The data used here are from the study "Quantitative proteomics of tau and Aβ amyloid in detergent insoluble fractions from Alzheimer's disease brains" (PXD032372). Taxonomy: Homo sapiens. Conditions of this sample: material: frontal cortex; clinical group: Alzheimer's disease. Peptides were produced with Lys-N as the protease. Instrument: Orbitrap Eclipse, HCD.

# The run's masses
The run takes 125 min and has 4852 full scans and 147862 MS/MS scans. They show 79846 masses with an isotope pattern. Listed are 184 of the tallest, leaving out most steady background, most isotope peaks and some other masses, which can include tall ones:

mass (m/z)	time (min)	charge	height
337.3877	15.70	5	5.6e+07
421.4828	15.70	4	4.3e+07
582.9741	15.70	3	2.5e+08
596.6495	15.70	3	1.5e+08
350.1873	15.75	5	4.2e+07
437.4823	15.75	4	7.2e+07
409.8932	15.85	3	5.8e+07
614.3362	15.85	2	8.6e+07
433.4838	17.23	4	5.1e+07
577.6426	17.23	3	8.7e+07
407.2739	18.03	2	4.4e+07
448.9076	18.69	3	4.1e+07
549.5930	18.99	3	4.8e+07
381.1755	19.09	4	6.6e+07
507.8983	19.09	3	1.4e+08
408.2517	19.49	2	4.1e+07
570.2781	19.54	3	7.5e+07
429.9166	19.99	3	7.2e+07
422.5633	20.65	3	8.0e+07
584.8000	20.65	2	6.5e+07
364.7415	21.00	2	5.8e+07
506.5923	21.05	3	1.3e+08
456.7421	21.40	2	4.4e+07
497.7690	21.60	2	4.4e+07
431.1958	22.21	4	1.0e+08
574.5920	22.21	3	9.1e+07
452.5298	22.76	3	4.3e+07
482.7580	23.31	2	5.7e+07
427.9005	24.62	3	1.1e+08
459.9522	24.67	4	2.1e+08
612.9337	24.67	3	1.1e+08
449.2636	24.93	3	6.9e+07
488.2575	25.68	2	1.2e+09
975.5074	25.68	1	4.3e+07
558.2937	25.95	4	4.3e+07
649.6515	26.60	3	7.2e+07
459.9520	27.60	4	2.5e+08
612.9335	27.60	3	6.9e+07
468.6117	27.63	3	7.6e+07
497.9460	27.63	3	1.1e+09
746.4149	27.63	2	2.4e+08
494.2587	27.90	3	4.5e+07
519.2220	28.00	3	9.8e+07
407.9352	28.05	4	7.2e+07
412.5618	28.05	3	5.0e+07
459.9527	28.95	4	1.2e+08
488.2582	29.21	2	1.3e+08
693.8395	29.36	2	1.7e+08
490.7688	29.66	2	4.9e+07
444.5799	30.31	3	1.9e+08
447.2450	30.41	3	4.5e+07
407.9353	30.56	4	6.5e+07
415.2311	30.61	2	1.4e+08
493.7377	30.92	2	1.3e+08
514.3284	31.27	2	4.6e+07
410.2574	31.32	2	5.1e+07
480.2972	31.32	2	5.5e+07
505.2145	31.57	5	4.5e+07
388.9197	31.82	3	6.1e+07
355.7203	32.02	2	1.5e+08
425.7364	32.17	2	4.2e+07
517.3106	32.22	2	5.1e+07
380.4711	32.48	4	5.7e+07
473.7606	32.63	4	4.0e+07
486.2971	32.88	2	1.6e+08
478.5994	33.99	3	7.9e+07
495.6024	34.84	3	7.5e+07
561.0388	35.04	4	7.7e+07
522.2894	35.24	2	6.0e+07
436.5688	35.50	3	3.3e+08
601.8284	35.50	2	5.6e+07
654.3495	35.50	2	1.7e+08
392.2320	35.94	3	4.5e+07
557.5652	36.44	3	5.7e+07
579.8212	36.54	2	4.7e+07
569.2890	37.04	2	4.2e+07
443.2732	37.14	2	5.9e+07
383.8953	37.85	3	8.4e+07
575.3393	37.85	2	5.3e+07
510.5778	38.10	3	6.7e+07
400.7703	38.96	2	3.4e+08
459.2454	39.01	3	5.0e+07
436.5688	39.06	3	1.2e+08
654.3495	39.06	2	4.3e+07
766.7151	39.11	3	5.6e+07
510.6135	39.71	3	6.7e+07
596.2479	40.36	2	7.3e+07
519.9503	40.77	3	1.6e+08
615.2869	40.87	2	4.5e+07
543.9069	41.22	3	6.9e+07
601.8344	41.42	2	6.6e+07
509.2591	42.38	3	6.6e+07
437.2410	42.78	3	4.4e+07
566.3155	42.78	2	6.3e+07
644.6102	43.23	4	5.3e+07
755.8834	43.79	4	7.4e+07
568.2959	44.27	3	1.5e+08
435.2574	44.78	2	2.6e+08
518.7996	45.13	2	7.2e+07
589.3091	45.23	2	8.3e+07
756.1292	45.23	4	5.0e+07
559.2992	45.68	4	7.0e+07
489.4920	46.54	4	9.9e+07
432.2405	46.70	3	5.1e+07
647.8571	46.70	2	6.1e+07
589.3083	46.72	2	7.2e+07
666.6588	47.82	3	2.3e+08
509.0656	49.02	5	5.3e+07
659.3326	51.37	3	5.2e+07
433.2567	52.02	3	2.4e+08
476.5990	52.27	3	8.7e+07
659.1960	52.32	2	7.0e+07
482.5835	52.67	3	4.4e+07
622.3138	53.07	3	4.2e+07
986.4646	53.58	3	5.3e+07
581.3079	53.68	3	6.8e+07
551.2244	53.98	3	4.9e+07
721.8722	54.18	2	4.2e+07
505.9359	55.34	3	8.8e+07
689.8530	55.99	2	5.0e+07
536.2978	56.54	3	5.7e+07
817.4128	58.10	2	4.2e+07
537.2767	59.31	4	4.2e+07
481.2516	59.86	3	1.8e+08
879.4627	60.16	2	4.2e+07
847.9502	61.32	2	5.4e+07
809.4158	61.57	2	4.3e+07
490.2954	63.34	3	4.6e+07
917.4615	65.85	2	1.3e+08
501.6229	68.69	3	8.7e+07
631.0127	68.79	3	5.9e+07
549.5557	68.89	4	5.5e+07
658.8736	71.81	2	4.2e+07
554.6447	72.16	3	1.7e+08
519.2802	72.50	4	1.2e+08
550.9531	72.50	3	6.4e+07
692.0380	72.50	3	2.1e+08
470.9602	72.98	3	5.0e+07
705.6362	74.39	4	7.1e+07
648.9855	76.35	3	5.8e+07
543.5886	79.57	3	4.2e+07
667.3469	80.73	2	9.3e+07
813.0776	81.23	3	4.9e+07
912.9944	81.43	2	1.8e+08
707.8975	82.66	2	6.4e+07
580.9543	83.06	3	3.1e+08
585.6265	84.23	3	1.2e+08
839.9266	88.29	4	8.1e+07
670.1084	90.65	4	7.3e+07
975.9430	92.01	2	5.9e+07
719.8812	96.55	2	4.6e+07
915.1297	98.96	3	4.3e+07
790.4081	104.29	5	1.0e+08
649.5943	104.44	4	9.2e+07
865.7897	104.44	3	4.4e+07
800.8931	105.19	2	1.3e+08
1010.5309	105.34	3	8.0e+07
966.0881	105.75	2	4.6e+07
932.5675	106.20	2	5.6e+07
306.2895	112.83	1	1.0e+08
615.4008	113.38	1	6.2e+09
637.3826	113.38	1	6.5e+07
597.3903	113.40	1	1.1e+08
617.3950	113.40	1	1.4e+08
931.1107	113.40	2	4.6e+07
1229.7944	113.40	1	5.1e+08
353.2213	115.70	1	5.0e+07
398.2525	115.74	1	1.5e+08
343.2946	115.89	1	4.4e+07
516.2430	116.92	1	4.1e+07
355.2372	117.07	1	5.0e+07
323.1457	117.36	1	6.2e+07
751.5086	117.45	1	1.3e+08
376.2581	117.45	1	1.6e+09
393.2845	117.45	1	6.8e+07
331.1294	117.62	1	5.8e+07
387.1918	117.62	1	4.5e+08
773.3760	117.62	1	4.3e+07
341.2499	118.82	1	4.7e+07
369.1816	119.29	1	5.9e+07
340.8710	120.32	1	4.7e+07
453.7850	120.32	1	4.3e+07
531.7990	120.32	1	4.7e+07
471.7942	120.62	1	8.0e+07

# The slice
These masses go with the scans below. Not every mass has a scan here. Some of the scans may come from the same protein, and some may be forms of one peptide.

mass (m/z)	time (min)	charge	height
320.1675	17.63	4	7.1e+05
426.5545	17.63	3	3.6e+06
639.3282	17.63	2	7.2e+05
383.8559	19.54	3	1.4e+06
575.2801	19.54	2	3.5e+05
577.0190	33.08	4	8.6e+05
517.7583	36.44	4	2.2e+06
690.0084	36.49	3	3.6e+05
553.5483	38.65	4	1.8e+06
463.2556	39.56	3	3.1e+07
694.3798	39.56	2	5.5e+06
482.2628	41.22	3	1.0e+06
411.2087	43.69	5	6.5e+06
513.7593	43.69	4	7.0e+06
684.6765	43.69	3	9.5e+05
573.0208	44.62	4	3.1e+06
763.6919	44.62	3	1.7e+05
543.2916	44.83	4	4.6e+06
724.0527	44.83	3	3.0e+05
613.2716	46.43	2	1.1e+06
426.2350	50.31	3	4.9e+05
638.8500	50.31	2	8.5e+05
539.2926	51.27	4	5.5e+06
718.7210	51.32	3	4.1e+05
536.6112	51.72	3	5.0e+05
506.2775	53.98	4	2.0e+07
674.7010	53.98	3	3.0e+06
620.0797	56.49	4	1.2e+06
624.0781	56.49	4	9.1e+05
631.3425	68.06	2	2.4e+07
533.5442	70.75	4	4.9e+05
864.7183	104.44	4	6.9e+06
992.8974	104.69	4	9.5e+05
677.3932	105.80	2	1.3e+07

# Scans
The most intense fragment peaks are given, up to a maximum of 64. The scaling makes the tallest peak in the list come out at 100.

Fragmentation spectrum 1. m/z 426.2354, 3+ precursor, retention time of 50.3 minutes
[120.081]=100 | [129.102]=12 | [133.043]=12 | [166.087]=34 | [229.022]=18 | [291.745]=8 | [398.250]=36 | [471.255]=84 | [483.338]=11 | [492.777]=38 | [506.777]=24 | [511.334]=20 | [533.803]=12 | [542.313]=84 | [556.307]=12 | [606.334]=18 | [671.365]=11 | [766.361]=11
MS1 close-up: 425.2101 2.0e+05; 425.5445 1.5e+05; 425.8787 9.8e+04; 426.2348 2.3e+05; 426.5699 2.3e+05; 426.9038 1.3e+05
Possible identities:
- RIAGLC(cam)NRAVF [high, 99%]
Fragment annotation: {"Imm-F": 120.081, "Imm-C(cam)": 133.043, "y1+": 166.087, "b4+": 398.250, "b8++": 471.255, "a5+": 483.338, "b9++": 506.777, "b5+": 511.334, "b10++": 556.307, "y5+": 606.334, "b6+": 671.365, "y6+": 766.361}

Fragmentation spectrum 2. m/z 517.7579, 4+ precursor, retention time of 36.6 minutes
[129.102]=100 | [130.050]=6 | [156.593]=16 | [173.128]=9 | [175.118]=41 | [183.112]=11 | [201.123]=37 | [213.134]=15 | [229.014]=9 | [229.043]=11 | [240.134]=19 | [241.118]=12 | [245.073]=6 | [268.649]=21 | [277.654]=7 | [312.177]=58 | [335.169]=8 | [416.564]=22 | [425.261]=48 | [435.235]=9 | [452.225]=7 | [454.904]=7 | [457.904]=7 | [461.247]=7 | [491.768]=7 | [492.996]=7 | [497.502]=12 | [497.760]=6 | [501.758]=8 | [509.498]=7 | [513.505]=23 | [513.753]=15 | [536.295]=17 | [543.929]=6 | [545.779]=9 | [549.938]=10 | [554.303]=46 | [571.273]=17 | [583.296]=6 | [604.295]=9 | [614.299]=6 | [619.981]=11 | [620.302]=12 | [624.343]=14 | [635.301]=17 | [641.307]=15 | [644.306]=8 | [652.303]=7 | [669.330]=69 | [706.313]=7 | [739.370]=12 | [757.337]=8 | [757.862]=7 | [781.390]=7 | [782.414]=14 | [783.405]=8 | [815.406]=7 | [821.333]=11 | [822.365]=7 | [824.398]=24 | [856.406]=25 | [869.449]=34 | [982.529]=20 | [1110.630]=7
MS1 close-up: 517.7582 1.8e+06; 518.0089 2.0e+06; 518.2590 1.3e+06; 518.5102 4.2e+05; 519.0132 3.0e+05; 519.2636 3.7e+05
Possible identities:
- KEVSM(ox)DDHKLSLDELHR [high, 99%]
Fragment annotation: {"y2++": 156.593, "int. LS-CO": 173.128, "y1+": 175.118, "int. LS-H2O": 183.112, "int. LS": 201.123, "y3++": 213.134, "b2-H2O+": 240.134, "b2-NH3+": 241.118, "y4-H2O++": 268.649, "y4++": 277.654, "y2+": 312.177, "y5++": 335.169, "y10+++": 416.564, "y3+": 425.261, "y11+++": 454.904, "y8++": 491.768, "parent-CH4SO++++": 501.758, "parent-NH3++++": 513.505, "parent-NH3++++ isotope": 513.753, "y4-H2O+": 536.295, "y4+": 554.303, "y14+++": 571.273, "y15+++": 604.295, "y10++": 624.343, "y5-NH3+": 652.303, "y5+": 669.330, "b6+": 706.313, "y12++": 739.370, "b7-CH4SO+": 757.337, "b13++": 757.862, "y6+": 782.414, "b7+": 821.333, "y14++": 856.406, "y7+": 869.449, "y8+": 982.529, "y9+": 1110.630}

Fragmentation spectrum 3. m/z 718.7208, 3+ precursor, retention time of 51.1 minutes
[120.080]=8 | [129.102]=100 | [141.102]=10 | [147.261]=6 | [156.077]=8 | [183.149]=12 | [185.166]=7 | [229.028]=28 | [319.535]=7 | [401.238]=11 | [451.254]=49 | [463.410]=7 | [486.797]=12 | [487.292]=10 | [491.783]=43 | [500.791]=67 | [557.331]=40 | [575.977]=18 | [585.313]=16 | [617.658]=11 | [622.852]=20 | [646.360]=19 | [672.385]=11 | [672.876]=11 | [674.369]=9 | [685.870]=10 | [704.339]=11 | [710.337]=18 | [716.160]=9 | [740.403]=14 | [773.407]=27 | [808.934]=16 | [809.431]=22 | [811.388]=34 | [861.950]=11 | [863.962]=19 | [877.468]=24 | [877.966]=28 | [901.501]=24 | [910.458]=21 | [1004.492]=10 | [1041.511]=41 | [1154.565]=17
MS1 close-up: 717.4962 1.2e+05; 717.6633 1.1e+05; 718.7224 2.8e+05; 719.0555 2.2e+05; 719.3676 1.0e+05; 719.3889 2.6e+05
Possible identities:
- KC(cam)RSAGIKVIMVTGDHPITA [fairly high, 90%]
Fragment annotation: {"y4+": 401.238, "b8++": 451.254, "b9-H2O++": 491.783, "b9++": 500.791, "b10++": 557.331, "b11++": 622.852, "b12++": 672.385, "y7+": 710.337, "b7+": 773.407, "b15++": 808.934, "b15++ isotope": 809.431, "y8+": 811.388, "b16++": 877.468, "b16++ isotope": 877.966, "b8+": 901.501, "y9+": 910.458, "y10+": 1041.511, "y11+": 1154.565}

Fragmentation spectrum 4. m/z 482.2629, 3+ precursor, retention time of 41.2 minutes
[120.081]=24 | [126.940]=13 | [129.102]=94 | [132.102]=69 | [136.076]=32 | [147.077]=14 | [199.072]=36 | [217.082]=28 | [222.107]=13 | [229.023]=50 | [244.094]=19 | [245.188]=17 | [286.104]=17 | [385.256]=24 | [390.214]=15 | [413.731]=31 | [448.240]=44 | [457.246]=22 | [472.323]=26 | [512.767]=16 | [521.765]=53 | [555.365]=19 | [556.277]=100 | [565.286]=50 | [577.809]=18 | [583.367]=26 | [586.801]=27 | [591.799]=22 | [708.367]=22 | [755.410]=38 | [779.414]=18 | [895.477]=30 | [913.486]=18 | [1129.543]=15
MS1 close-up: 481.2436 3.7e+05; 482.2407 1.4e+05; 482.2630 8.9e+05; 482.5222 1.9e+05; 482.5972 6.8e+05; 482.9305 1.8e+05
Possible identities:
- KRAVAGD(cam)ASESALL [low, 50%]
- (cam)-KRAVAGDASESALL [very low, 10%]
- K(cam)RAVAGDASESALL [very low, 5%]
Too few site-determining ions to place the modification firmly.
Fragment annotation under the best match: {"y1+": 132.102, "int. SE-H2O": 199.072, "int. SE": 217.082, "int. D(cam)A": 244.094, "y2+": 245.188, "b8++": 413.731, "b9-H2O++": 448.240, "b9++": 457.246, "b10-H2O++": 512.767, "b10++": 521.765, "b11-H2O++": 556.277, "b11++": 565.286, "b6+": 583.367, "b12-H2O++": 591.799, "b7+": 755.410, "b9-H2O+": 895.477, "b9+": 913.486, "b11+": 1129.543}

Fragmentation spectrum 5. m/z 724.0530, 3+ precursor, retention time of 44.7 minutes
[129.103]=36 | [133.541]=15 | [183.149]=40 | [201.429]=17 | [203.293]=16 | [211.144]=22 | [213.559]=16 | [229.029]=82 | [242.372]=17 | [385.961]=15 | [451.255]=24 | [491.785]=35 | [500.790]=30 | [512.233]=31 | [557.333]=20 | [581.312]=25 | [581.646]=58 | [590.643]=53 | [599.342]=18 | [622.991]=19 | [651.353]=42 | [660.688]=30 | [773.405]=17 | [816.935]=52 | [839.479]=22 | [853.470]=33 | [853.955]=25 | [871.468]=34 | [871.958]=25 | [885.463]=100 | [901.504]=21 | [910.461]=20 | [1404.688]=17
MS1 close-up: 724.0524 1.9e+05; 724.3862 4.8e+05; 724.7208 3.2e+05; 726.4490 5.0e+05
Against scan 3, the neutral mass is about 16.00 Da heavier. Shared peaks include that scan's b7+, b8+, b8++, b9++, b10++ and y9+. Shifted by that mass, divided by the ion's charge: scan 3's b15++ to 816.935, b16++ to 885.463.
Possible identities:
- KC(cam)RSAGIKVIM(ox)VTGDHPITA [fairly high, 90%]
Fragment annotation: {"b8++": 451.255, "b9-H2O++": 491.785, "b9++": 500.790, "b10++": 557.333, "b7+": 773.405, "b15++": 816.935, "b16++": 885.463, "b8+": 901.504, "y9+": 910.461}

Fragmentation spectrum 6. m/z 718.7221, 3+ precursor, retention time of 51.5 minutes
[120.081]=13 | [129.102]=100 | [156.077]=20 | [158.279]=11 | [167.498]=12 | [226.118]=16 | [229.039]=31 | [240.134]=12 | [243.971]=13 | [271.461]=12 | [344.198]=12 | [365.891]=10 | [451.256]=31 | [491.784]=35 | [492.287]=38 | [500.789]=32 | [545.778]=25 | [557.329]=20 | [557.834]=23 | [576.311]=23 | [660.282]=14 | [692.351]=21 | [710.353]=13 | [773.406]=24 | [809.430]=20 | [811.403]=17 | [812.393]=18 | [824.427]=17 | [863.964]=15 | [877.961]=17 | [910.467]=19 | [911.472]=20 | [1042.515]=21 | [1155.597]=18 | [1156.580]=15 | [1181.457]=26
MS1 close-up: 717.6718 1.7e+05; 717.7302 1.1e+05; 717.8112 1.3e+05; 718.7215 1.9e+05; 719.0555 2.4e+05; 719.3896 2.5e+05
Same precursor as scan 3 and at about the same time. Shared peaks include that scan's b7+, b8++, b9++, b10++, y7+, y8+ and y9+.
Possible identities:
- KC(cam)RSAGIKVIMVTGDHPITA [fairly high, 90%]
Fragment annotation: {"b8++": 451.256, "b9-H2O++": 491.784, "b9-H2O++ isotope": 492.287, "b9++": 500.789, "b10++": 557.329, "b10++ isotope": 557.834, "y7+": 710.353, "b7+": 773.406, "y8+": 811.403, "y9+": 910.467, "y9+ isotope": 911.472}

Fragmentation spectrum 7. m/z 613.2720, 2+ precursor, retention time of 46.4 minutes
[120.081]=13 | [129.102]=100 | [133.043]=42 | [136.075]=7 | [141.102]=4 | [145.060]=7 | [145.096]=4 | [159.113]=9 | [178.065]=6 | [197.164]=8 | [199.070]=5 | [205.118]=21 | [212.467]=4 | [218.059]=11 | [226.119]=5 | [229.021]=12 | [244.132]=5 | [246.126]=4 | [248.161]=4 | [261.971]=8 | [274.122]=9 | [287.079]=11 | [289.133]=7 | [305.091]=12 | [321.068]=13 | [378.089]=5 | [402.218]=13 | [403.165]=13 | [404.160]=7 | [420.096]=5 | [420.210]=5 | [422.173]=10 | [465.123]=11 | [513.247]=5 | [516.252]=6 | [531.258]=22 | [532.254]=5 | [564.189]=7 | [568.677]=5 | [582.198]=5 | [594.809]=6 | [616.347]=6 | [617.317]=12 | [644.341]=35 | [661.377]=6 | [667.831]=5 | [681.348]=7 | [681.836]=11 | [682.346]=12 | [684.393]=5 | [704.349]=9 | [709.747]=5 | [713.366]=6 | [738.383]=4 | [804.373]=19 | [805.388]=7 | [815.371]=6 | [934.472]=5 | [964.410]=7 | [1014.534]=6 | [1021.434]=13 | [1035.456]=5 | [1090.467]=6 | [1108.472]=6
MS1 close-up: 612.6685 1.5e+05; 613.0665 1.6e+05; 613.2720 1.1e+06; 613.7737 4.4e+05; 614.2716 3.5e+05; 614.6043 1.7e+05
Possible identities:
- KC(cam)IELC(cam)C(cam)GSV [high, 99%]
Fragment annotation: {"Imm-C(cam)": 133.043, "y2+": 205.118, "y3-H2O+": 244.132, "int. C(cam)GS-H2O": 287.079, "b2+": 289.133, "int. C(cam)GS": 305.091, "int. C(cam)C(cam)G": 378.089, "b3+": 402.218, "int. C(cam)IE": 403.165, "y4-H2O+": 404.160, "y4+": 422.173, "int. C(cam)C(cam)GS": 465.123, "b4-H2O+": 513.247, "int. C(cam)IEL": 516.252, "b4+": 531.258, "y5-H2O+": 564.189, "y5+": 582.198, "a5+": 616.347, "b5+": 644.341, "b6+": 804.373, "b7+": 964.410, "b8+": 1021.434, "b9-H2O+": 1090.467, "b9+": 1108.472}

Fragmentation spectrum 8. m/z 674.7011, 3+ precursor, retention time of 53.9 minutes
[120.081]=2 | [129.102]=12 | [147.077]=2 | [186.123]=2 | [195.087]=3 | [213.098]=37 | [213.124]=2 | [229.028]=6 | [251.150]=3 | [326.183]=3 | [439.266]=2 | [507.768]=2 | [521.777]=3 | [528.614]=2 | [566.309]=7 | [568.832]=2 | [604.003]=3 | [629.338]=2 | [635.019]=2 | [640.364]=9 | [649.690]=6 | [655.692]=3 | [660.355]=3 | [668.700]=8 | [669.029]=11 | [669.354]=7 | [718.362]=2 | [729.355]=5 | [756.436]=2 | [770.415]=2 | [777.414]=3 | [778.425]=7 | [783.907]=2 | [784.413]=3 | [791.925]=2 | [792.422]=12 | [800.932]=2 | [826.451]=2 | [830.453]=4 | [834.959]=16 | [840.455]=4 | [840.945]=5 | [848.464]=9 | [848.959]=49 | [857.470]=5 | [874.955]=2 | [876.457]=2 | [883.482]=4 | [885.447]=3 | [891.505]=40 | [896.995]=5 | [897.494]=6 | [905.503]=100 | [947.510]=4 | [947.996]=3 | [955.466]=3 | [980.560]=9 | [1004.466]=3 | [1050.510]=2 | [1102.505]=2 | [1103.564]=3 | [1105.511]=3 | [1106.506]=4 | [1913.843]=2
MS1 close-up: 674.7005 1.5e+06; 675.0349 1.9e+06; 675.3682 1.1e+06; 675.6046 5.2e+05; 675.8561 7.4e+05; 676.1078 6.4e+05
Possible identities:
- KGAPERILDRC(cam)SSILLHG [high, 99%]
Fragment annotation: {"b3-H2O++": 120.081, "b2+": 186.123, "y2-H2O+": 195.087, "y2+": 213.098, "int. LH": 251.150, "y3+": 326.183, "y4+": 439.266, "y9++": 521.777, "b10++": 568.832, "parent-H2O+++": 668.700, "parent-NH3+++": 669.029, "y13++": 770.415, "b14-NH3++": 783.907, "b14-NH3++ isotope": 784.413, "b14++": 792.422, "y14++": 834.959, "b15-NH3++": 840.455, "b15++": 848.959, "y15-NH3++": 874.955, "y15++": 883.482, "b16-NH3++": 896.995, "b16-NH3++ isotope": 897.494, "b16++": 905.503, "y17++": 947.510, "b9+": 980.560}

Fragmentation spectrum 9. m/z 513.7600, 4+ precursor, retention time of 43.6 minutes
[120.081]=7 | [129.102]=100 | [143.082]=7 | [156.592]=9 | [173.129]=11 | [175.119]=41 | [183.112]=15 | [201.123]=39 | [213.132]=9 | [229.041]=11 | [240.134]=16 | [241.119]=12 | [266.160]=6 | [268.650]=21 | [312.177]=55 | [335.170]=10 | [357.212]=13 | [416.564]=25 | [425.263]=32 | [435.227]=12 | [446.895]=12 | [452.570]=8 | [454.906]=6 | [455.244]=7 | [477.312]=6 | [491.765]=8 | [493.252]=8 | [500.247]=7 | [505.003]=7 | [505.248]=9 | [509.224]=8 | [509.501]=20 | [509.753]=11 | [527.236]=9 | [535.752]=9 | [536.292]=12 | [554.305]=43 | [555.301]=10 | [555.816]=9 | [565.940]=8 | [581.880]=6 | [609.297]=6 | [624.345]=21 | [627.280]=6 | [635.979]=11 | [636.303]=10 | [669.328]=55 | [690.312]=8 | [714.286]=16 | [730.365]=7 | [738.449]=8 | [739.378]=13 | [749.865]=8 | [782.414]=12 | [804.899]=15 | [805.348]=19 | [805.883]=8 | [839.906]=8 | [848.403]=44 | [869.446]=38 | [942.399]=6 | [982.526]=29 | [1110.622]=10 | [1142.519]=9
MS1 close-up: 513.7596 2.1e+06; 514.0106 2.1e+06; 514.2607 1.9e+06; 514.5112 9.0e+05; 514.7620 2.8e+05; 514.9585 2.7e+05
Relative to scan 2, this peptide measures about 15.99 Da lighter. Recurring here: that scan's y7+, y8+, y8++, y9+, y10++, y10+++, y11+++ and y12++. Shifted by that mass, divided by the ion's charge: scan 2's b6+ to 690.312, b7+ to 805.348, b13++ to 749.865, y14++ to 848.403, y14+++ to 565.940.
Possible identities:
- KEVSMDDHKLSLDELHR [high, 99%]
Fragment annotation: {"y2++": 156.592, "int. LS-CO": 173.129, "y1+": 175.119, "int. LS-H2O": 183.112, "int. LS": 201.123, "y3++": 213.132, "b2-H2O+": 240.134, "b2-NH3+": 241.119, "int. HK": 266.160, "y4-H2O++": 268.650, "y2+": 312.177, "y5++": 335.170, "b3+": 357.212, "y10+++": 416.564, "y3+": 425.263, "y7++": 435.227, "y11+++": 454.906, "y11+++ isotope": 455.244, "y8++": 491.765, "y12+++": 493.252, "b13+++": 500.247, "parent-NH3++++": 509.501, "parent-NH3++++ isotope": 509.753, "b9-NH3++": 527.236, "b9++": 535.752, "y4-H2O+": 536.292, "y4+": 554.305, "y9++": 555.816, "y14+++": 565.940, "y10++": 624.345, "y5+": 669.328, "b6+": 690.312, "y12-H2O++": 730.365, "y12++": 739.378, "b13++": 749.865, "y6+": 782.414, "y13++": 804.899, "b7+": 805.348, "b14-NH3++": 805.883, "y14-NH3++": 839.906, "y14++": 848.403, "y7+": 869.446, "b8+": 942.399, "y8+": 982.526, "y9+": 1110.622}

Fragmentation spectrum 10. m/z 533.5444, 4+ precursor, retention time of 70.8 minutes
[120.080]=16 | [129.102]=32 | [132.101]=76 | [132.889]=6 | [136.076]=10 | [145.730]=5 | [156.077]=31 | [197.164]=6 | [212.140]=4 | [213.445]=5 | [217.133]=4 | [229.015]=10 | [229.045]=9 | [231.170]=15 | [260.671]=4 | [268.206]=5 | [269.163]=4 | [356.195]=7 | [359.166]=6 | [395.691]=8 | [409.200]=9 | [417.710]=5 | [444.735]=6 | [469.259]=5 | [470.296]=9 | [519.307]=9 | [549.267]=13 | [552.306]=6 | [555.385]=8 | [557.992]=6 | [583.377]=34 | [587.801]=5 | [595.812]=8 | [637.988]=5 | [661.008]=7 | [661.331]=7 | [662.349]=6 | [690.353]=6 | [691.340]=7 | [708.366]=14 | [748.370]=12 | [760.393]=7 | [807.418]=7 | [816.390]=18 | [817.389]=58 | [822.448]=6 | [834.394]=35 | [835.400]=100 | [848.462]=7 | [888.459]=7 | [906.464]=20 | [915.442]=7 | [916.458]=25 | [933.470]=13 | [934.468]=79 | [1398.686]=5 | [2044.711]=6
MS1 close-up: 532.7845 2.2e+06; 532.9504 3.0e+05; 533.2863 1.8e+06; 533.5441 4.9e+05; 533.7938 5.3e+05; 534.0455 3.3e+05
Possible identities:
- KIVEIPFNSTNKYQLSIH [fairly high, 90%]
Fragment annotation: {"Imm-F": 120.080, "Imm-Y": 136.076, "y1+": 156.077, "y2+": 269.163, "y3+": 356.195, "b4+": 470.296, "y9++": 552.306, "a5+": 555.385, "b5+": 583.377, "y10++": 595.812, "y6+": 760.393}

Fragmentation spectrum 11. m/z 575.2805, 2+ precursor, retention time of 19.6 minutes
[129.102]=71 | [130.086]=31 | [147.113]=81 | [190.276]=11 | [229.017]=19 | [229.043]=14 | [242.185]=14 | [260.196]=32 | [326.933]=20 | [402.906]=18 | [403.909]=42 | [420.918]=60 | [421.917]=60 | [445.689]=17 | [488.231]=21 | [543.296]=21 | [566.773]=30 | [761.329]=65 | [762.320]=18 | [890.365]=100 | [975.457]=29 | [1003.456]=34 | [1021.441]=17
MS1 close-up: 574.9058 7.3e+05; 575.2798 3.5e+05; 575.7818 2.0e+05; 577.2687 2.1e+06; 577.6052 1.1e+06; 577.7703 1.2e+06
Possible identities:
- KDRDMDELK [fairly high, 90%]
Fragment annotation: {"y1-H2O+": 129.102, "y1-NH3+": 130.086, "y1+": 147.113, "y2-H2O+": 242.185, "y2+": 260.196, "b7++": 445.689, "parent-NH3++": 566.773, "b6+": 761.329, "b7+": 890.365, "a8+": 975.457, "b8+": 1003.456}

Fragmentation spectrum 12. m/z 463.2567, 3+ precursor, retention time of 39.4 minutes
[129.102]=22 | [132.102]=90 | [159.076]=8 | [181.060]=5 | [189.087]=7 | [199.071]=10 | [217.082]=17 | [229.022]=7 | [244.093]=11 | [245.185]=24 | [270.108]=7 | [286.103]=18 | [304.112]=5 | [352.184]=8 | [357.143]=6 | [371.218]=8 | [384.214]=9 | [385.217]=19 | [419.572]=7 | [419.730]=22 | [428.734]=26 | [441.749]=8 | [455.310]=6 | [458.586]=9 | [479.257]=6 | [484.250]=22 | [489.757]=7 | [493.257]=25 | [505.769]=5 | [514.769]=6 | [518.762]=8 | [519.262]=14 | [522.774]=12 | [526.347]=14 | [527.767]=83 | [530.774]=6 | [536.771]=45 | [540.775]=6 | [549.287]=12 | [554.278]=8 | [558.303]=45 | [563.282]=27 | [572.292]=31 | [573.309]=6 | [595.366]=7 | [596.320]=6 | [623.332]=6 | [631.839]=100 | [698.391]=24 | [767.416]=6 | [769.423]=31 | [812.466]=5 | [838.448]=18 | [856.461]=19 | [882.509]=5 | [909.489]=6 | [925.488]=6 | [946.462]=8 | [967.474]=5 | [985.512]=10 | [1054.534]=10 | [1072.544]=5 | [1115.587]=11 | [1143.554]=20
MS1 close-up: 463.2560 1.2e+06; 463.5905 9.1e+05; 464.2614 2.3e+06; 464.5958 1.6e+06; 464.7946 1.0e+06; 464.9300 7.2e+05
Possible identities:
- KRAVAGDASESALL [high, 99%]
Fragment annotation: {"y1+": 132.102, "int. AS": 159.076, "int. SE-CO": 189.087, "int. SE-H2O": 199.071, "int. SE": 217.082, "int. AGD": 244.093, "y2+": 245.185, "int. SES-H2O": 286.103, "int. SES": 304.112, "b8++": 385.217, "b9-H2O++": 419.730, "b9++": 428.734, "b4+": 455.310, "b10-H2O++": 484.250, "b10++": 493.257, "b5+": 526.347, "b11-H2O++": 527.767, "b11++": 536.771, "b12-H2O++": 563.282, "b12++": 572.292, "b7+": 698.391, "b8+": 769.423, "b9-H2O+": 838.448, "b9+": 856.461, "b10+": 985.512, "b11-H2O+": 1054.534, "b11+": 1072.544, "b12+": 1143.554}

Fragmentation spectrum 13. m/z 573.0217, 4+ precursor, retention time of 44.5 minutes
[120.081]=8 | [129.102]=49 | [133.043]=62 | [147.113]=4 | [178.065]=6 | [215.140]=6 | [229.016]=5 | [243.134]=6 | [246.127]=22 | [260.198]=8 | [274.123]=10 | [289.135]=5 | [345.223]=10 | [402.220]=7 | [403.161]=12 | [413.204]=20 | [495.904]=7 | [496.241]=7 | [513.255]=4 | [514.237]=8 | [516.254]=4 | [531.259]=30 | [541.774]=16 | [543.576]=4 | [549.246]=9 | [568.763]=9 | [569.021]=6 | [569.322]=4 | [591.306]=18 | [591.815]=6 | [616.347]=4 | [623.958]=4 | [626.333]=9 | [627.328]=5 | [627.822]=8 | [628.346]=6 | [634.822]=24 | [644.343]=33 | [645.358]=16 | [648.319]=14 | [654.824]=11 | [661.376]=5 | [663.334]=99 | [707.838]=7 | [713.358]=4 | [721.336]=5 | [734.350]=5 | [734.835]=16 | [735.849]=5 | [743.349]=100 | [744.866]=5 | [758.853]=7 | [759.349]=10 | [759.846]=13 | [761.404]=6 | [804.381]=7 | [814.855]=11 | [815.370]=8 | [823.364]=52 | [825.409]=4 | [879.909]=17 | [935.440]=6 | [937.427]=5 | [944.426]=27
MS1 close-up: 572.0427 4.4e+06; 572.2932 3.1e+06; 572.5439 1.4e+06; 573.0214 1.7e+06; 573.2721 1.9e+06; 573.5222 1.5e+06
Relative to scan 7, this peptide measures about 1063.53 Da heavier. Recurring here: scan 7's b2+, b3+, b4+, b5+ and b6+.
Possible identities:
- KC(cam)IELC(cam)C(cam)GSVKEMRERYA [high, 99%]
Fragment annotation: {"Imm-C(cam)": 133.043, "int. IE-CO": 215.140, "int. IE": 243.134, "int. C(cam)I-CO": 246.127, "int. C(cam)I": 274.123, "b2+": 289.135, "b3+": 402.220, "int. C(cam)IE": 403.161, "y6++": 413.204, "y12+++": 495.904, "y12+++ isotope": 496.241, "b4-H2O+": 513.255, "b4-NH3+": 514.237, "b4+": 531.259, "y8++": 541.774, "y13+++": 549.246, "parent-NH3++++": 568.763, "y9++": 591.306, "a5+": 616.347, "b5-H2O+": 626.333, "y10++": 634.822, "b5+": 644.343, "y11-NH3++": 654.824, "y11++": 663.334, "y12-H2O++": 734.350, "y12-NH3++": 734.835, "y12++": 743.349, "b6+": 804.381, "y13-NH3++": 814.855, "y13++": 823.364, "y6+": 825.409, "y14++": 879.909, "y7-NH3+": 937.427, "y15++": 944.426}

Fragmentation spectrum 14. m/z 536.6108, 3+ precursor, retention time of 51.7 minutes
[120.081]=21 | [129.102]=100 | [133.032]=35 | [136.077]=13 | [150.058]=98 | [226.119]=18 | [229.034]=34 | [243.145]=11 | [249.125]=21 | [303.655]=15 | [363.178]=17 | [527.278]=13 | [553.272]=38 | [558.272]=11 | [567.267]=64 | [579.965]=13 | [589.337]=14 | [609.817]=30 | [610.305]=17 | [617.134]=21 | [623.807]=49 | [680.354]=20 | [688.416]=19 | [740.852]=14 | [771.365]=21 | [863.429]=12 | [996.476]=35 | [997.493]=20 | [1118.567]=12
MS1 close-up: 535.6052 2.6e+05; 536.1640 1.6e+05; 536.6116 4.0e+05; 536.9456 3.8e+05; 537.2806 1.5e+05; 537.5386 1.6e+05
Possible identities:
- KNPNTSEPQHLLVM [high, 99%]
Fragment annotation: {"y1+": 150.058, "b2-NH3+": 226.119, "b2+": 243.145, "y2+": 249.125, "int. PQH": 363.178, "y9++": 527.278, "b10-H2O++": 558.272, "b10++": 567.267, "b11++": 623.807, "b12++": 680.354, "int. PQHLLV": 688.416, "b7+": 771.365, "b9+": 996.476}

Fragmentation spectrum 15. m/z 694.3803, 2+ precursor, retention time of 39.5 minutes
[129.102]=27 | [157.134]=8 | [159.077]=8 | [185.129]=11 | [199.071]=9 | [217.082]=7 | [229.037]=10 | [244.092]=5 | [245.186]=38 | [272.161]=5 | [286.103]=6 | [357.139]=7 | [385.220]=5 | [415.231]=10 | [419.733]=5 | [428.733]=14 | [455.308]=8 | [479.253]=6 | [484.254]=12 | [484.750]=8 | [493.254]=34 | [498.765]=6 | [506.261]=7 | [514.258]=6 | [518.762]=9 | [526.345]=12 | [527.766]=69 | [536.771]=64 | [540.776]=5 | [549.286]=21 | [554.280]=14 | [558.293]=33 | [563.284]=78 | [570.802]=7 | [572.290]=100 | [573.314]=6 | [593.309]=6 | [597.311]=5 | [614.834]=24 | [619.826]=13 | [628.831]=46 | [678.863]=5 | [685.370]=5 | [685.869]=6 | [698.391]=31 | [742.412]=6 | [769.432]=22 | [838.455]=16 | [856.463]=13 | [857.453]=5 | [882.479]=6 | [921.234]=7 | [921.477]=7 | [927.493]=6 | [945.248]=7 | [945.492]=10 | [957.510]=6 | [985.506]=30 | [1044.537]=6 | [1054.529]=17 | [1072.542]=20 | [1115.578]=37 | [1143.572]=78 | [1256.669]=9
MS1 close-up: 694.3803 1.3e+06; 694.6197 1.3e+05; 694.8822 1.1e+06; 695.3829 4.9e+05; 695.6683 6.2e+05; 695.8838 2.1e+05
The same neutral mass as scan 12, in a different charge state and at about the same time. The peaks in common include that scan's b9++, b10+, b10++, b11+, b11++, b12+, b12++ and y2+.
Possible identities:
- KRAVAGDASESALL [high, 99%]
Fragment annotation: {"int. AL-CO": 157.134, "int. AS": 159.077, "int. AL": 185.129, "int. SE-H2O": 199.071, "int. SE": 217.082, "int. AGD": 244.092, "y2+": 245.186, "int. SAL": 272.161, "b8++": 385.220, "b9-H2O++": 419.733, "b9++": 428.733, "b4+": 455.308, "b10-H2O++": 484.254, "b10-NH3++": 484.750, "b10++": 493.254, "b5+": 526.345, "b11-H2O++": 527.766, "b11++": 536.771, "b12-H2O++": 563.284, "b12++": 572.290, "b13-H2O++": 619.826, "b13++": 628.831, "parent-H2O++": 685.370, "parent-NH3++": 685.869, "b7+": 698.391, "b8+": 769.432, "b9-H2O+": 838.455, "b9+": 856.463, "a10+": 957.510, "b10+": 985.506, "a11+": 1044.537, "b11-H2O+": 1054.529, "b11+": 1072.542, "a12+": 1115.578, "b12+": 1143.572, "b13+": 1256.669}

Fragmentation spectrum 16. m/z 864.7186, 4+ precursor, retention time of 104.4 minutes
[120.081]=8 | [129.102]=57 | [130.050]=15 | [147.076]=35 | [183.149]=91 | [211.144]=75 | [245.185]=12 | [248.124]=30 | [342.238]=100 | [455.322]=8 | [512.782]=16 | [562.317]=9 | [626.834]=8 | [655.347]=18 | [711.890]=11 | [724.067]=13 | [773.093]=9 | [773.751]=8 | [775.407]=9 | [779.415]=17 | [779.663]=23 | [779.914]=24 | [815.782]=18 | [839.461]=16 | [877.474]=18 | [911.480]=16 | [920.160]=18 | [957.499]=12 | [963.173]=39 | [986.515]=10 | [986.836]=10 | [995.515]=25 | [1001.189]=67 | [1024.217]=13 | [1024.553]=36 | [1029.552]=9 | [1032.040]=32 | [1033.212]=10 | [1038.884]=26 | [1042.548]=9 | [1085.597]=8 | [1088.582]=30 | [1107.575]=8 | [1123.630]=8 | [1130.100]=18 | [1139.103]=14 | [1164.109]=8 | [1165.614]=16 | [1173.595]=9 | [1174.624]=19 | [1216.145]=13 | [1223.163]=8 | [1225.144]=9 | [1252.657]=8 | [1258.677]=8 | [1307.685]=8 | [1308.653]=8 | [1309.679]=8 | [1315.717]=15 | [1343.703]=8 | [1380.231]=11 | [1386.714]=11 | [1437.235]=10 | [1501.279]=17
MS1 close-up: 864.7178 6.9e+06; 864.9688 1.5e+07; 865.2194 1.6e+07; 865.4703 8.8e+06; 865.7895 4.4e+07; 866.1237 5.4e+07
Possible identities:
- KTSATWLALSRIAGLC(cam)NRAVFQANQENLPIL [fairly high, 90%]
Fragment annotation: {"Imm-F": 120.081, "y2+": 245.185, "y3+": 342.238, "y4+": 455.322, "b20+++": 724.067, "b21+++": 773.093, "b22+++": 815.782, "b23+++": 839.461, "b24+++": 877.474, "b25+++": 920.160, "b26+++": 963.173, "b27+++": 1001.189, "b28+++": 1038.884, "b10-NH3+": 1042.548, "b20++": 1085.597, "b22++": 1223.163, "b23++": 1258.677, "b24++": 1315.717, "b27++": 1501.279}

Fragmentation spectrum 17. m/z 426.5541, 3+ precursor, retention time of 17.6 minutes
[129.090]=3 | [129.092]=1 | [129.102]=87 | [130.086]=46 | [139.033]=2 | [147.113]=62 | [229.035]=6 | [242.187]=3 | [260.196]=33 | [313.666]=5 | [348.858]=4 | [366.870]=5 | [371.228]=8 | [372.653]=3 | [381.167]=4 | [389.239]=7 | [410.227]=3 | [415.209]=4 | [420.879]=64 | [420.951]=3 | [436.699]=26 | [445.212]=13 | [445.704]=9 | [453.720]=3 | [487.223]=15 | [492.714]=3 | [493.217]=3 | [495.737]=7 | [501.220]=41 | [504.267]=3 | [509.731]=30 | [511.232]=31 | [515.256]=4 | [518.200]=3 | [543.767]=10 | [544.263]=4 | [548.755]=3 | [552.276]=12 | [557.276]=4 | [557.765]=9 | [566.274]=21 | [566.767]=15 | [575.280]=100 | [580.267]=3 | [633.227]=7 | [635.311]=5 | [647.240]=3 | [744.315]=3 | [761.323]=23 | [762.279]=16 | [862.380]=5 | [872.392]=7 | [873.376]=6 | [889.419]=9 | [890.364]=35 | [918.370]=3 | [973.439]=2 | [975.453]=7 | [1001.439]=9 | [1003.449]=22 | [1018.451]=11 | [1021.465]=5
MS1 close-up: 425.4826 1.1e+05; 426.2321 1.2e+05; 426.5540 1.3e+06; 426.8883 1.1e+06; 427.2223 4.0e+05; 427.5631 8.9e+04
Against scan 11, this peptide measures about 128.09 Da heavier. The peaks in common include that scan's y1+ and y2+. Shifted by that mass, divided by the ion's charge: scan 11's b6+ to 889.419 (b7+ here), b7+ to 1018.451 (b8+ here), b7++ to 509.731 (b8++ here).
Possible identities:
- KKDRDMDELK [high, 99%]
Fragment annotation: {"b2++": 129.102, "y1-NH3+": 130.086, "y1+": 147.113, "y2-H2O+": 242.187, "y2+": 260.196, "b5-NH3++": 313.666, "y3-H2O+": 371.228, "y3+": 389.239, "parent-NH3+++": 420.879, "b7-NH3++": 436.699, "b7++": 445.212, "y7++": 453.720, "b8-NH3++": 501.220, "y4+": 504.267, "b8++": 509.731, "y8++": 511.232, "int. KDRD": 515.256, "int. DRDM": 518.200, "b9-H2O++": 557.276, "b9-NH3++": 557.765, "b9++": 566.274, "y9-NH3++": 566.767, "y9++": 575.280, "y5+": 635.311, "b7-NH3+": 872.392, "b7+": 889.419, "b8-NH3+": 1001.439, "y8-H2O+": 1003.449, "b8+": 1018.451, "y8+": 1021.465}

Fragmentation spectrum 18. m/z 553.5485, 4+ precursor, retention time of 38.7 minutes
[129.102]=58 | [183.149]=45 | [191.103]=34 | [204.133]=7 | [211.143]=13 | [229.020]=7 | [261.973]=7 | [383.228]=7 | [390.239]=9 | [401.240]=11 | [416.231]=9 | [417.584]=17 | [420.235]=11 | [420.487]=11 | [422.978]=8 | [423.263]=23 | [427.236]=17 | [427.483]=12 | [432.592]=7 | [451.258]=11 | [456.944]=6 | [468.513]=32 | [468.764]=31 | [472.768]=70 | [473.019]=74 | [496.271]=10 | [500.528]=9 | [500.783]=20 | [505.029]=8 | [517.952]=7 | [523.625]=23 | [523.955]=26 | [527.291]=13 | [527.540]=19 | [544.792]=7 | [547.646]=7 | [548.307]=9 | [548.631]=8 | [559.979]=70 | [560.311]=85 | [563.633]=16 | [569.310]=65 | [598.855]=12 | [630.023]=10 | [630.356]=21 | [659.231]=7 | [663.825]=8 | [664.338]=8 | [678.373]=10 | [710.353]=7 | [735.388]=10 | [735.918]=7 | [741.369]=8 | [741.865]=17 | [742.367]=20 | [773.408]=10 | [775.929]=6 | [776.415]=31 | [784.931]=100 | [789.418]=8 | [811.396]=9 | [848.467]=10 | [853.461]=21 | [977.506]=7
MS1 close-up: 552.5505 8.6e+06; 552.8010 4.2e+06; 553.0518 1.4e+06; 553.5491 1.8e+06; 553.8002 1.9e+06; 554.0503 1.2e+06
Possible identities:
- KC(cam)RSAGIKVIM(cam)VTGDHPITA [very low, 30%]
Fragment annotation: {"y2+": 191.103, "y4-H2O+": 383.228, "y4+": 401.240, "b8++": 451.258, "b9++": 500.783, "y14+++": 517.952, "y7+": 710.353, "b7+": 773.408, "y8+": 811.396}

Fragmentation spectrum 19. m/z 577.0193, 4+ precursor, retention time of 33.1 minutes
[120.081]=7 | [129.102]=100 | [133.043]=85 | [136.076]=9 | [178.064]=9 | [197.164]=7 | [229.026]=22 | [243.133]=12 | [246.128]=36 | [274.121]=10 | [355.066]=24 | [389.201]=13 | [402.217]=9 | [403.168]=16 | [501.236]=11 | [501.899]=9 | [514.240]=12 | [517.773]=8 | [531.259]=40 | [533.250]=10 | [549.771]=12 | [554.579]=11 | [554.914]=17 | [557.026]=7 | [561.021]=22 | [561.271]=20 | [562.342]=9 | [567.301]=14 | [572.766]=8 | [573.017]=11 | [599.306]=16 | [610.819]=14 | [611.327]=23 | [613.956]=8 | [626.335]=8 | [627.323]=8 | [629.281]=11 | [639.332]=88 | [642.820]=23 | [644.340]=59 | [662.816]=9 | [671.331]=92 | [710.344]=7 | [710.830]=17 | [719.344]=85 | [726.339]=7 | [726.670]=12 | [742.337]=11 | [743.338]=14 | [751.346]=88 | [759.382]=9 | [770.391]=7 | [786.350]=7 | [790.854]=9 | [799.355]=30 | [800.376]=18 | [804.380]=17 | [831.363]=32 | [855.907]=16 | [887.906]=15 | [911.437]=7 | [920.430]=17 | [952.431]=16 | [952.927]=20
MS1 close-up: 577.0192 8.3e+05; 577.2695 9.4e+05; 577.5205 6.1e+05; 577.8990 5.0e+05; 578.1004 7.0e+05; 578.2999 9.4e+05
Compared with scan 13, the neutral mass is about 15.99 Da heavier. Recurring here: scan 13's b3+, b4+, b5+ and b6+. Shifted by that mass, divided by the ion's charge: that scan's y8++ to 549.771, y9++ to 599.306, y10++ to 642.820, y11++ to 671.331, y12++ to 751.346.
Possible identities:
- KC(cam)IELC(cam)C(cam)GSVKEM(ox)RERYA [high, 99%]
Fragment annotation: {"Imm-C(cam)": 133.043, "Imm-Y": 136.076, "b3+": 402.217, "int. C(cam)IE": 403.168, "y12+++": 501.236, "b4-NH3+": 514.240, "y8-CH4SO++": 517.773, "b4+": 531.259, "y8++": 549.771, "y13+++": 554.579, "y13+++ isotope": 554.914, "parent-CH4SO++++": 561.021, "parent-CH4SO++++ isotope": 561.271, "parent-NH3++++": 572.766, "parent-NH3++++ isotope": 573.017, "y9++": 599.306, "y10-CH4SO++": 610.819, "b5-H2O+": 626.335, "b5-NH3+": 627.323, "y11-CH4SO++": 639.332, "y10++": 642.820, "b5+": 644.340, "y11-NH3++": 662.816, "y11++": 671.331, "y12-CH4SO++": 719.344, "y12-H2O++": 742.337, "y12++": 751.346, "b6+": 804.380, "y13++": 831.363, "y14-CH4SO++": 855.907, "y14++": 887.906, "y15-CH4SO++": 920.430, "y15++": 952.431, "y15++ isotope": 952.927}

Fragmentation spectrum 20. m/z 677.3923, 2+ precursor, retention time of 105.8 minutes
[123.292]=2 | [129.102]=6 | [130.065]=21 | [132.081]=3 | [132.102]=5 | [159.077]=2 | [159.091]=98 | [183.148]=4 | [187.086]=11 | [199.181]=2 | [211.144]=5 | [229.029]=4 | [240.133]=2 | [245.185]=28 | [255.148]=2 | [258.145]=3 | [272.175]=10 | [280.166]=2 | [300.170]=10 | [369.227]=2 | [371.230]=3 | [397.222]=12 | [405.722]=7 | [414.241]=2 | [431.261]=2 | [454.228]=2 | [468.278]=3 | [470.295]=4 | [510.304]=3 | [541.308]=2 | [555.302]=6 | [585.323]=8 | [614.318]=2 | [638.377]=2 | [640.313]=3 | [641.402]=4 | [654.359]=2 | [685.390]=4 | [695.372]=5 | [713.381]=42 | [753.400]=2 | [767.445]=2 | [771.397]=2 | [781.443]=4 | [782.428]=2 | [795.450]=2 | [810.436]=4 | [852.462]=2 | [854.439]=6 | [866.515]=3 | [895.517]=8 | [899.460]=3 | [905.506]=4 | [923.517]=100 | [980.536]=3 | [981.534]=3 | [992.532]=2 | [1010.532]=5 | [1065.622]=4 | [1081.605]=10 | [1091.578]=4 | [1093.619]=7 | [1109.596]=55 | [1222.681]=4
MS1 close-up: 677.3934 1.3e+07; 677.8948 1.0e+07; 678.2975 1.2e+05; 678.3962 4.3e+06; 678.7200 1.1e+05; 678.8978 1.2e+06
Possible identities:
- KELVDGAPLWLL [high, 99%]
Fragment annotation: {"y1+": 132.102, "Imm-W": 159.091, "int. PL-CO": 183.148, "int. PL": 211.144, "b2-H2O+": 240.133, "y2+": 245.185, "b2+": 258.145, "int. LW-CO": 272.175, "int. LW": 300.170, "b3+": 371.230, "int. PLW": 397.222, "b8++": 405.722, "y3+": 431.261, "b4+": 470.295, "int. PLWL": 510.304, "b10++": 555.302, "b5+": 585.323, "y5+": 641.402, "a7+": 685.390, "b7-H2O+": 695.372, "b7+": 713.381, "b8+": 810.436, "a9+": 895.517, "b9-H2O+": 905.506, "b9+": 923.517, "a10+": 1081.605, "b10-H2O+": 1091.578, "b10+": 1109.596, "b11+": 1222.681}

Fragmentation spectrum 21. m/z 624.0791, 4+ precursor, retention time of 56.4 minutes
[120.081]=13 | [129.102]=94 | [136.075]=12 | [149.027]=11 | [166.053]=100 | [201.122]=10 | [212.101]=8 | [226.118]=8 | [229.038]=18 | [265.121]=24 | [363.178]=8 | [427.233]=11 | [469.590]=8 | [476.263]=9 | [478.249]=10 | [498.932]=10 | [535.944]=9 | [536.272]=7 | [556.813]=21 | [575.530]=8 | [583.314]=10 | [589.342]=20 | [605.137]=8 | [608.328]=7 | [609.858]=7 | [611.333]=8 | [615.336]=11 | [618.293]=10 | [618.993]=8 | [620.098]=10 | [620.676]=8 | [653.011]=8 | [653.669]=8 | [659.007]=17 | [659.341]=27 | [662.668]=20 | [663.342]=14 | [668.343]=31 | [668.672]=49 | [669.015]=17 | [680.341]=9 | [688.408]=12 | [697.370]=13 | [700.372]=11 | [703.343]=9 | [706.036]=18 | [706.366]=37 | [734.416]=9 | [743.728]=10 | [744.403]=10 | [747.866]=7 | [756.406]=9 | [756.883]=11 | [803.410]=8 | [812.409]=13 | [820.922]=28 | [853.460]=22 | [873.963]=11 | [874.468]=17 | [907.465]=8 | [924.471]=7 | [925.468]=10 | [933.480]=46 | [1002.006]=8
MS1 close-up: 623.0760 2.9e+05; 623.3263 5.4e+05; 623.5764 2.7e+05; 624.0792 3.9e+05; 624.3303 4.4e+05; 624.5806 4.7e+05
Possible identities:
- KYQLSIHKNPNTSEPQHLLVM(ox) [fairly high, 90%]
Fragment annotation: {"Imm-Y": 136.075, "y1+": 166.053, "y2-CH4SO+": 201.122, "y2+": 265.121, "int. PQH": 363.178, "y7++": 427.233, "int. PQHL": 476.263, "b9++": 556.813, "int. PQHLL": 589.342, "b17+++": 668.343, "b17+++ isotope": 668.672, "b18+++": 706.036, "b18+++ isotope": 706.366, "b19+++": 743.728, "y6+": 756.406, "y14-H2O++": 803.410, "y14++": 812.409, "b14++": 820.922, "y7+": 853.460, "b16-H2O++": 924.471, "b16++": 933.480, "b17++": 1002.006}

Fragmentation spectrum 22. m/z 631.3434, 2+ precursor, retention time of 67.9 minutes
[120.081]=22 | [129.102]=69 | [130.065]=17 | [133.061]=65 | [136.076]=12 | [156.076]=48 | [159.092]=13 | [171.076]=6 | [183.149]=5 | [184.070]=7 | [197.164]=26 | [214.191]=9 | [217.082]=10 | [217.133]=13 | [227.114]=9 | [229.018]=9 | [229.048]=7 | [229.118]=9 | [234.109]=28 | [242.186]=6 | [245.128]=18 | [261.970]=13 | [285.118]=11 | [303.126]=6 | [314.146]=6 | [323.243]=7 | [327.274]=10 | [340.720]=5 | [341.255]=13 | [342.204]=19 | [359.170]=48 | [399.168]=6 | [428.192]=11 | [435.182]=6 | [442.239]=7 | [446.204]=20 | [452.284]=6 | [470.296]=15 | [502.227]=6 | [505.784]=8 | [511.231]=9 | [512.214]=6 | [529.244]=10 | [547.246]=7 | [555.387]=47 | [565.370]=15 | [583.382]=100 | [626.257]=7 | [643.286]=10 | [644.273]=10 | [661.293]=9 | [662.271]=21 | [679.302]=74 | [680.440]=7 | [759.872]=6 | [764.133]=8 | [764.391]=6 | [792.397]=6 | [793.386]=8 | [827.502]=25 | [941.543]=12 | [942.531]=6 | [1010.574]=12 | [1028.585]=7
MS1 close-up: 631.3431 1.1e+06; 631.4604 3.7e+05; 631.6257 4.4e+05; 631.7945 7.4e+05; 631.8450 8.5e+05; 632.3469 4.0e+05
Possible identities:
- KIVEIPFNSTN [high, 99%]
Fragment annotation: {"Imm-F": 120.081, "y1+": 133.061, "a2+": 214.191, "y2-NH3+": 217.082, "int. PF-CO": 217.133, "int. VE": 229.118, "y2+": 234.109, "b2+": 242.186, "int. PF": 245.128, "y3-H2O+": 303.126, "b3-H2O+": 323.243, "b6++": 340.720, "b3+": 341.255, "int. IVE": 342.204, "int. PFN": 359.170, "y4+": 435.182, "int. PFNS": 446.204, "b4-H2O+": 452.284, "b4+": 470.296, "b9-H2O++": 505.784, "a5+": 555.387, "b5-H2O+": 565.370, "b5+": 583.382, "y6-H2O+": 661.293, "y6-NH3+": 662.271, "y6+": 679.302, "b6+": 680.440, "y7+": 792.397, "b7+": 827.502, "b8+": 941.543, "b9-H2O+": 1010.574, "b9+": 1028.585}

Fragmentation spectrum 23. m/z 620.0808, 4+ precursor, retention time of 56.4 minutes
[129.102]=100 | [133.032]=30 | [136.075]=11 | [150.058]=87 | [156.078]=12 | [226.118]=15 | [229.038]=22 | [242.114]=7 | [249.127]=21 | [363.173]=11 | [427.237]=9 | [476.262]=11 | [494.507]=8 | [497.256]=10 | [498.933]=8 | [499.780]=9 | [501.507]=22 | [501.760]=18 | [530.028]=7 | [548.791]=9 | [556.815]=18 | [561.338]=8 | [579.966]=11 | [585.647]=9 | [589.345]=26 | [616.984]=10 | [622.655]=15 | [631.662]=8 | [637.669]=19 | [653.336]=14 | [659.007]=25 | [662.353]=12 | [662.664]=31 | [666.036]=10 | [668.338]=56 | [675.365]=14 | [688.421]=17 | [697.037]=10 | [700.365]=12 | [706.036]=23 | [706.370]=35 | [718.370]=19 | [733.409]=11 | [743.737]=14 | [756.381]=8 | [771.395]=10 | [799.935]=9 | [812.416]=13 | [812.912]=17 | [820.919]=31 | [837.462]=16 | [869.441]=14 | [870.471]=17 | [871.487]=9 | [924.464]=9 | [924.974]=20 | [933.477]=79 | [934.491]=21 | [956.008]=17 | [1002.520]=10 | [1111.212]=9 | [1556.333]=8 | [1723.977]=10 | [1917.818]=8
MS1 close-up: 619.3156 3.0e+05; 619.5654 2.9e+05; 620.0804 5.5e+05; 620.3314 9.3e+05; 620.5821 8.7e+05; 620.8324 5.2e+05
Compared with scan 21, the neutral mass is about 15.99 Da lighter. Recurring here: scan 21's b9++, b14++, b16++, b17+++, b18+++ and b19+++. Shifted by that mass: scan 21's y1+ to 150.058, y2+ to 249.127, y7+ to 837.462.
Possible identities:
- KYQLSIHKNPNTSEPQHLLVM [high, 99%]
Fragment annotation: {"Imm-Y": 136.075, "y1+": 150.058, "y2+": 249.127, "b7-NH3++": 427.237, "int. PQHL": 476.262, "b9++": 556.815, "b15+++": 579.966, "int. PQHLL": 589.345, "b16+++": 622.655, "b11++": 662.353, "b17+++": 668.338, "b18+++": 706.036, "b18+++ isotope": 706.370, "b19+++": 743.737, "b14-NH3++": 812.416, "b14-NH3++ isotope": 812.912, "b14++": 820.919, "y7+": 837.462, "b15++": 869.441, "b7+": 870.471, "b16-H2O++": 924.464, "b16-NH3++": 924.974, "b16++": 933.477}

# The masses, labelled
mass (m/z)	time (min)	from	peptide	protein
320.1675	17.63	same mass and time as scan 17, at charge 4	KKDRDMDELK	ATP1A1
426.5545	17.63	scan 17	KKDRDMDELK	ATP1A1
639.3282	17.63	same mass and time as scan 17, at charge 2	KKDRDMDELK	ATP1A1
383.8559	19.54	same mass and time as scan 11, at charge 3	KDRDMDELK	ATP1A1
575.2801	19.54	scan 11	KDRDMDELK	ATP1A1
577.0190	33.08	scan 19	KC(cam)IELC(cam)C(cam)GSVKEM(ox)RERYA	ATP1A1
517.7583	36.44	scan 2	KEVSM(ox)DDHKLSLDELHR	ATP1A1
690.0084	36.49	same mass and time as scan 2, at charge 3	KEVSM(ox)DDHKLSLDELHR	ATP1A1
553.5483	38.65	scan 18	KC(cam)RSAGIKVIM(cam)VTGDHPITA (only a guess)	ATP1A1 (or a close relative), if the peptide is right
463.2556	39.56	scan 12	KRAVAGDASESALL	ATP1A1
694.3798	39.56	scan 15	KRAVAGDASESALL	ATP1A1
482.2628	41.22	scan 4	KRAVAGD(cam)ASESALL (only a guess)	ATP1A1, if the peptide is right
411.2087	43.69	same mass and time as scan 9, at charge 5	KEVSMDDHKLSLDELHR	ATP1A1
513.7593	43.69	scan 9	KEVSMDDHKLSLDELHR	ATP1A1
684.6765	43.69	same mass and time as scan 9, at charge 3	KEVSMDDHKLSLDELHR	ATP1A1
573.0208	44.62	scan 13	KC(cam)IELC(cam)C(cam)GSVKEMRERYA	ATP1A1
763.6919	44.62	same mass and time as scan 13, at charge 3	KC(cam)IELC(cam)C(cam)GSVKEMRERYA	ATP1A1
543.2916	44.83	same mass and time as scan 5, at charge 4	KC(cam)RSAGIKVIM(ox)VTGDHPITA	ATP1A1 (or a close relative)
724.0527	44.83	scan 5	KC(cam)RSAGIKVIM(ox)VTGDHPITA	ATP1A1 (or a close relative)
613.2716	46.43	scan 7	KC(cam)IELC(cam)C(cam)GSV	ATP1A1
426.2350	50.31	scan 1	RIAGLC(cam)NRAVF	ATP1A1 (or a close relative)
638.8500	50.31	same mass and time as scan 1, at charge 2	RIAGLC(cam)NRAVF	ATP1A1 (or a close relative)
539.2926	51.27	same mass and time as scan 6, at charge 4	KC(cam)RSAGIKVIMVTGDHPITA	ATP1A1 (or a close relative)
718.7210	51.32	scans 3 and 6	KC(cam)RSAGIKVIMVTGDHPITA	ATP1A1 (or a close relative)
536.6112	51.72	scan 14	KNPNTSEPQHLLVM	ATP1A1
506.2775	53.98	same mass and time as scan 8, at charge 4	KGAPERILDRC(cam)SSILLHG	ATP1A1
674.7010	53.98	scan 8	KGAPERILDRC(cam)SSILLHG	ATP1A1
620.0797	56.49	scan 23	KYQLSIHKNPNTSEPQHLLVM	ATP1A1
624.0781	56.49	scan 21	KYQLSIHKNPNTSEPQHLLVM(ox)	ATP1A1
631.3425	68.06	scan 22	KIVEIPFNSTN	ATP1A1
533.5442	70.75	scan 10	KIVEIPFNSTNKYQLSIH	ATP1A1
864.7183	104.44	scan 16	KTSATWLALSRIAGLC(cam)NRAVFQANQENLPIL	ATP1A1
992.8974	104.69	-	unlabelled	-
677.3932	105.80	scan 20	KELVDGAPLWLL	FBXO2

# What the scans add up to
- Scans 1, 2, 3, 5, 6, 7, 8, 9, 10, 11, 12, 13, 14, 15, 16, 17, 19, 21, 22 and 23: 14 peptides of Sodium/potassium-transporting ATPase subunit alpha-1 (ATP1A1, P05023). These scans cover residues 27-53, 413-525 and 605-624 of its 1023 residues. 2 of the peptides could also come from a close relative. Scans 4 and 18 may belong here too.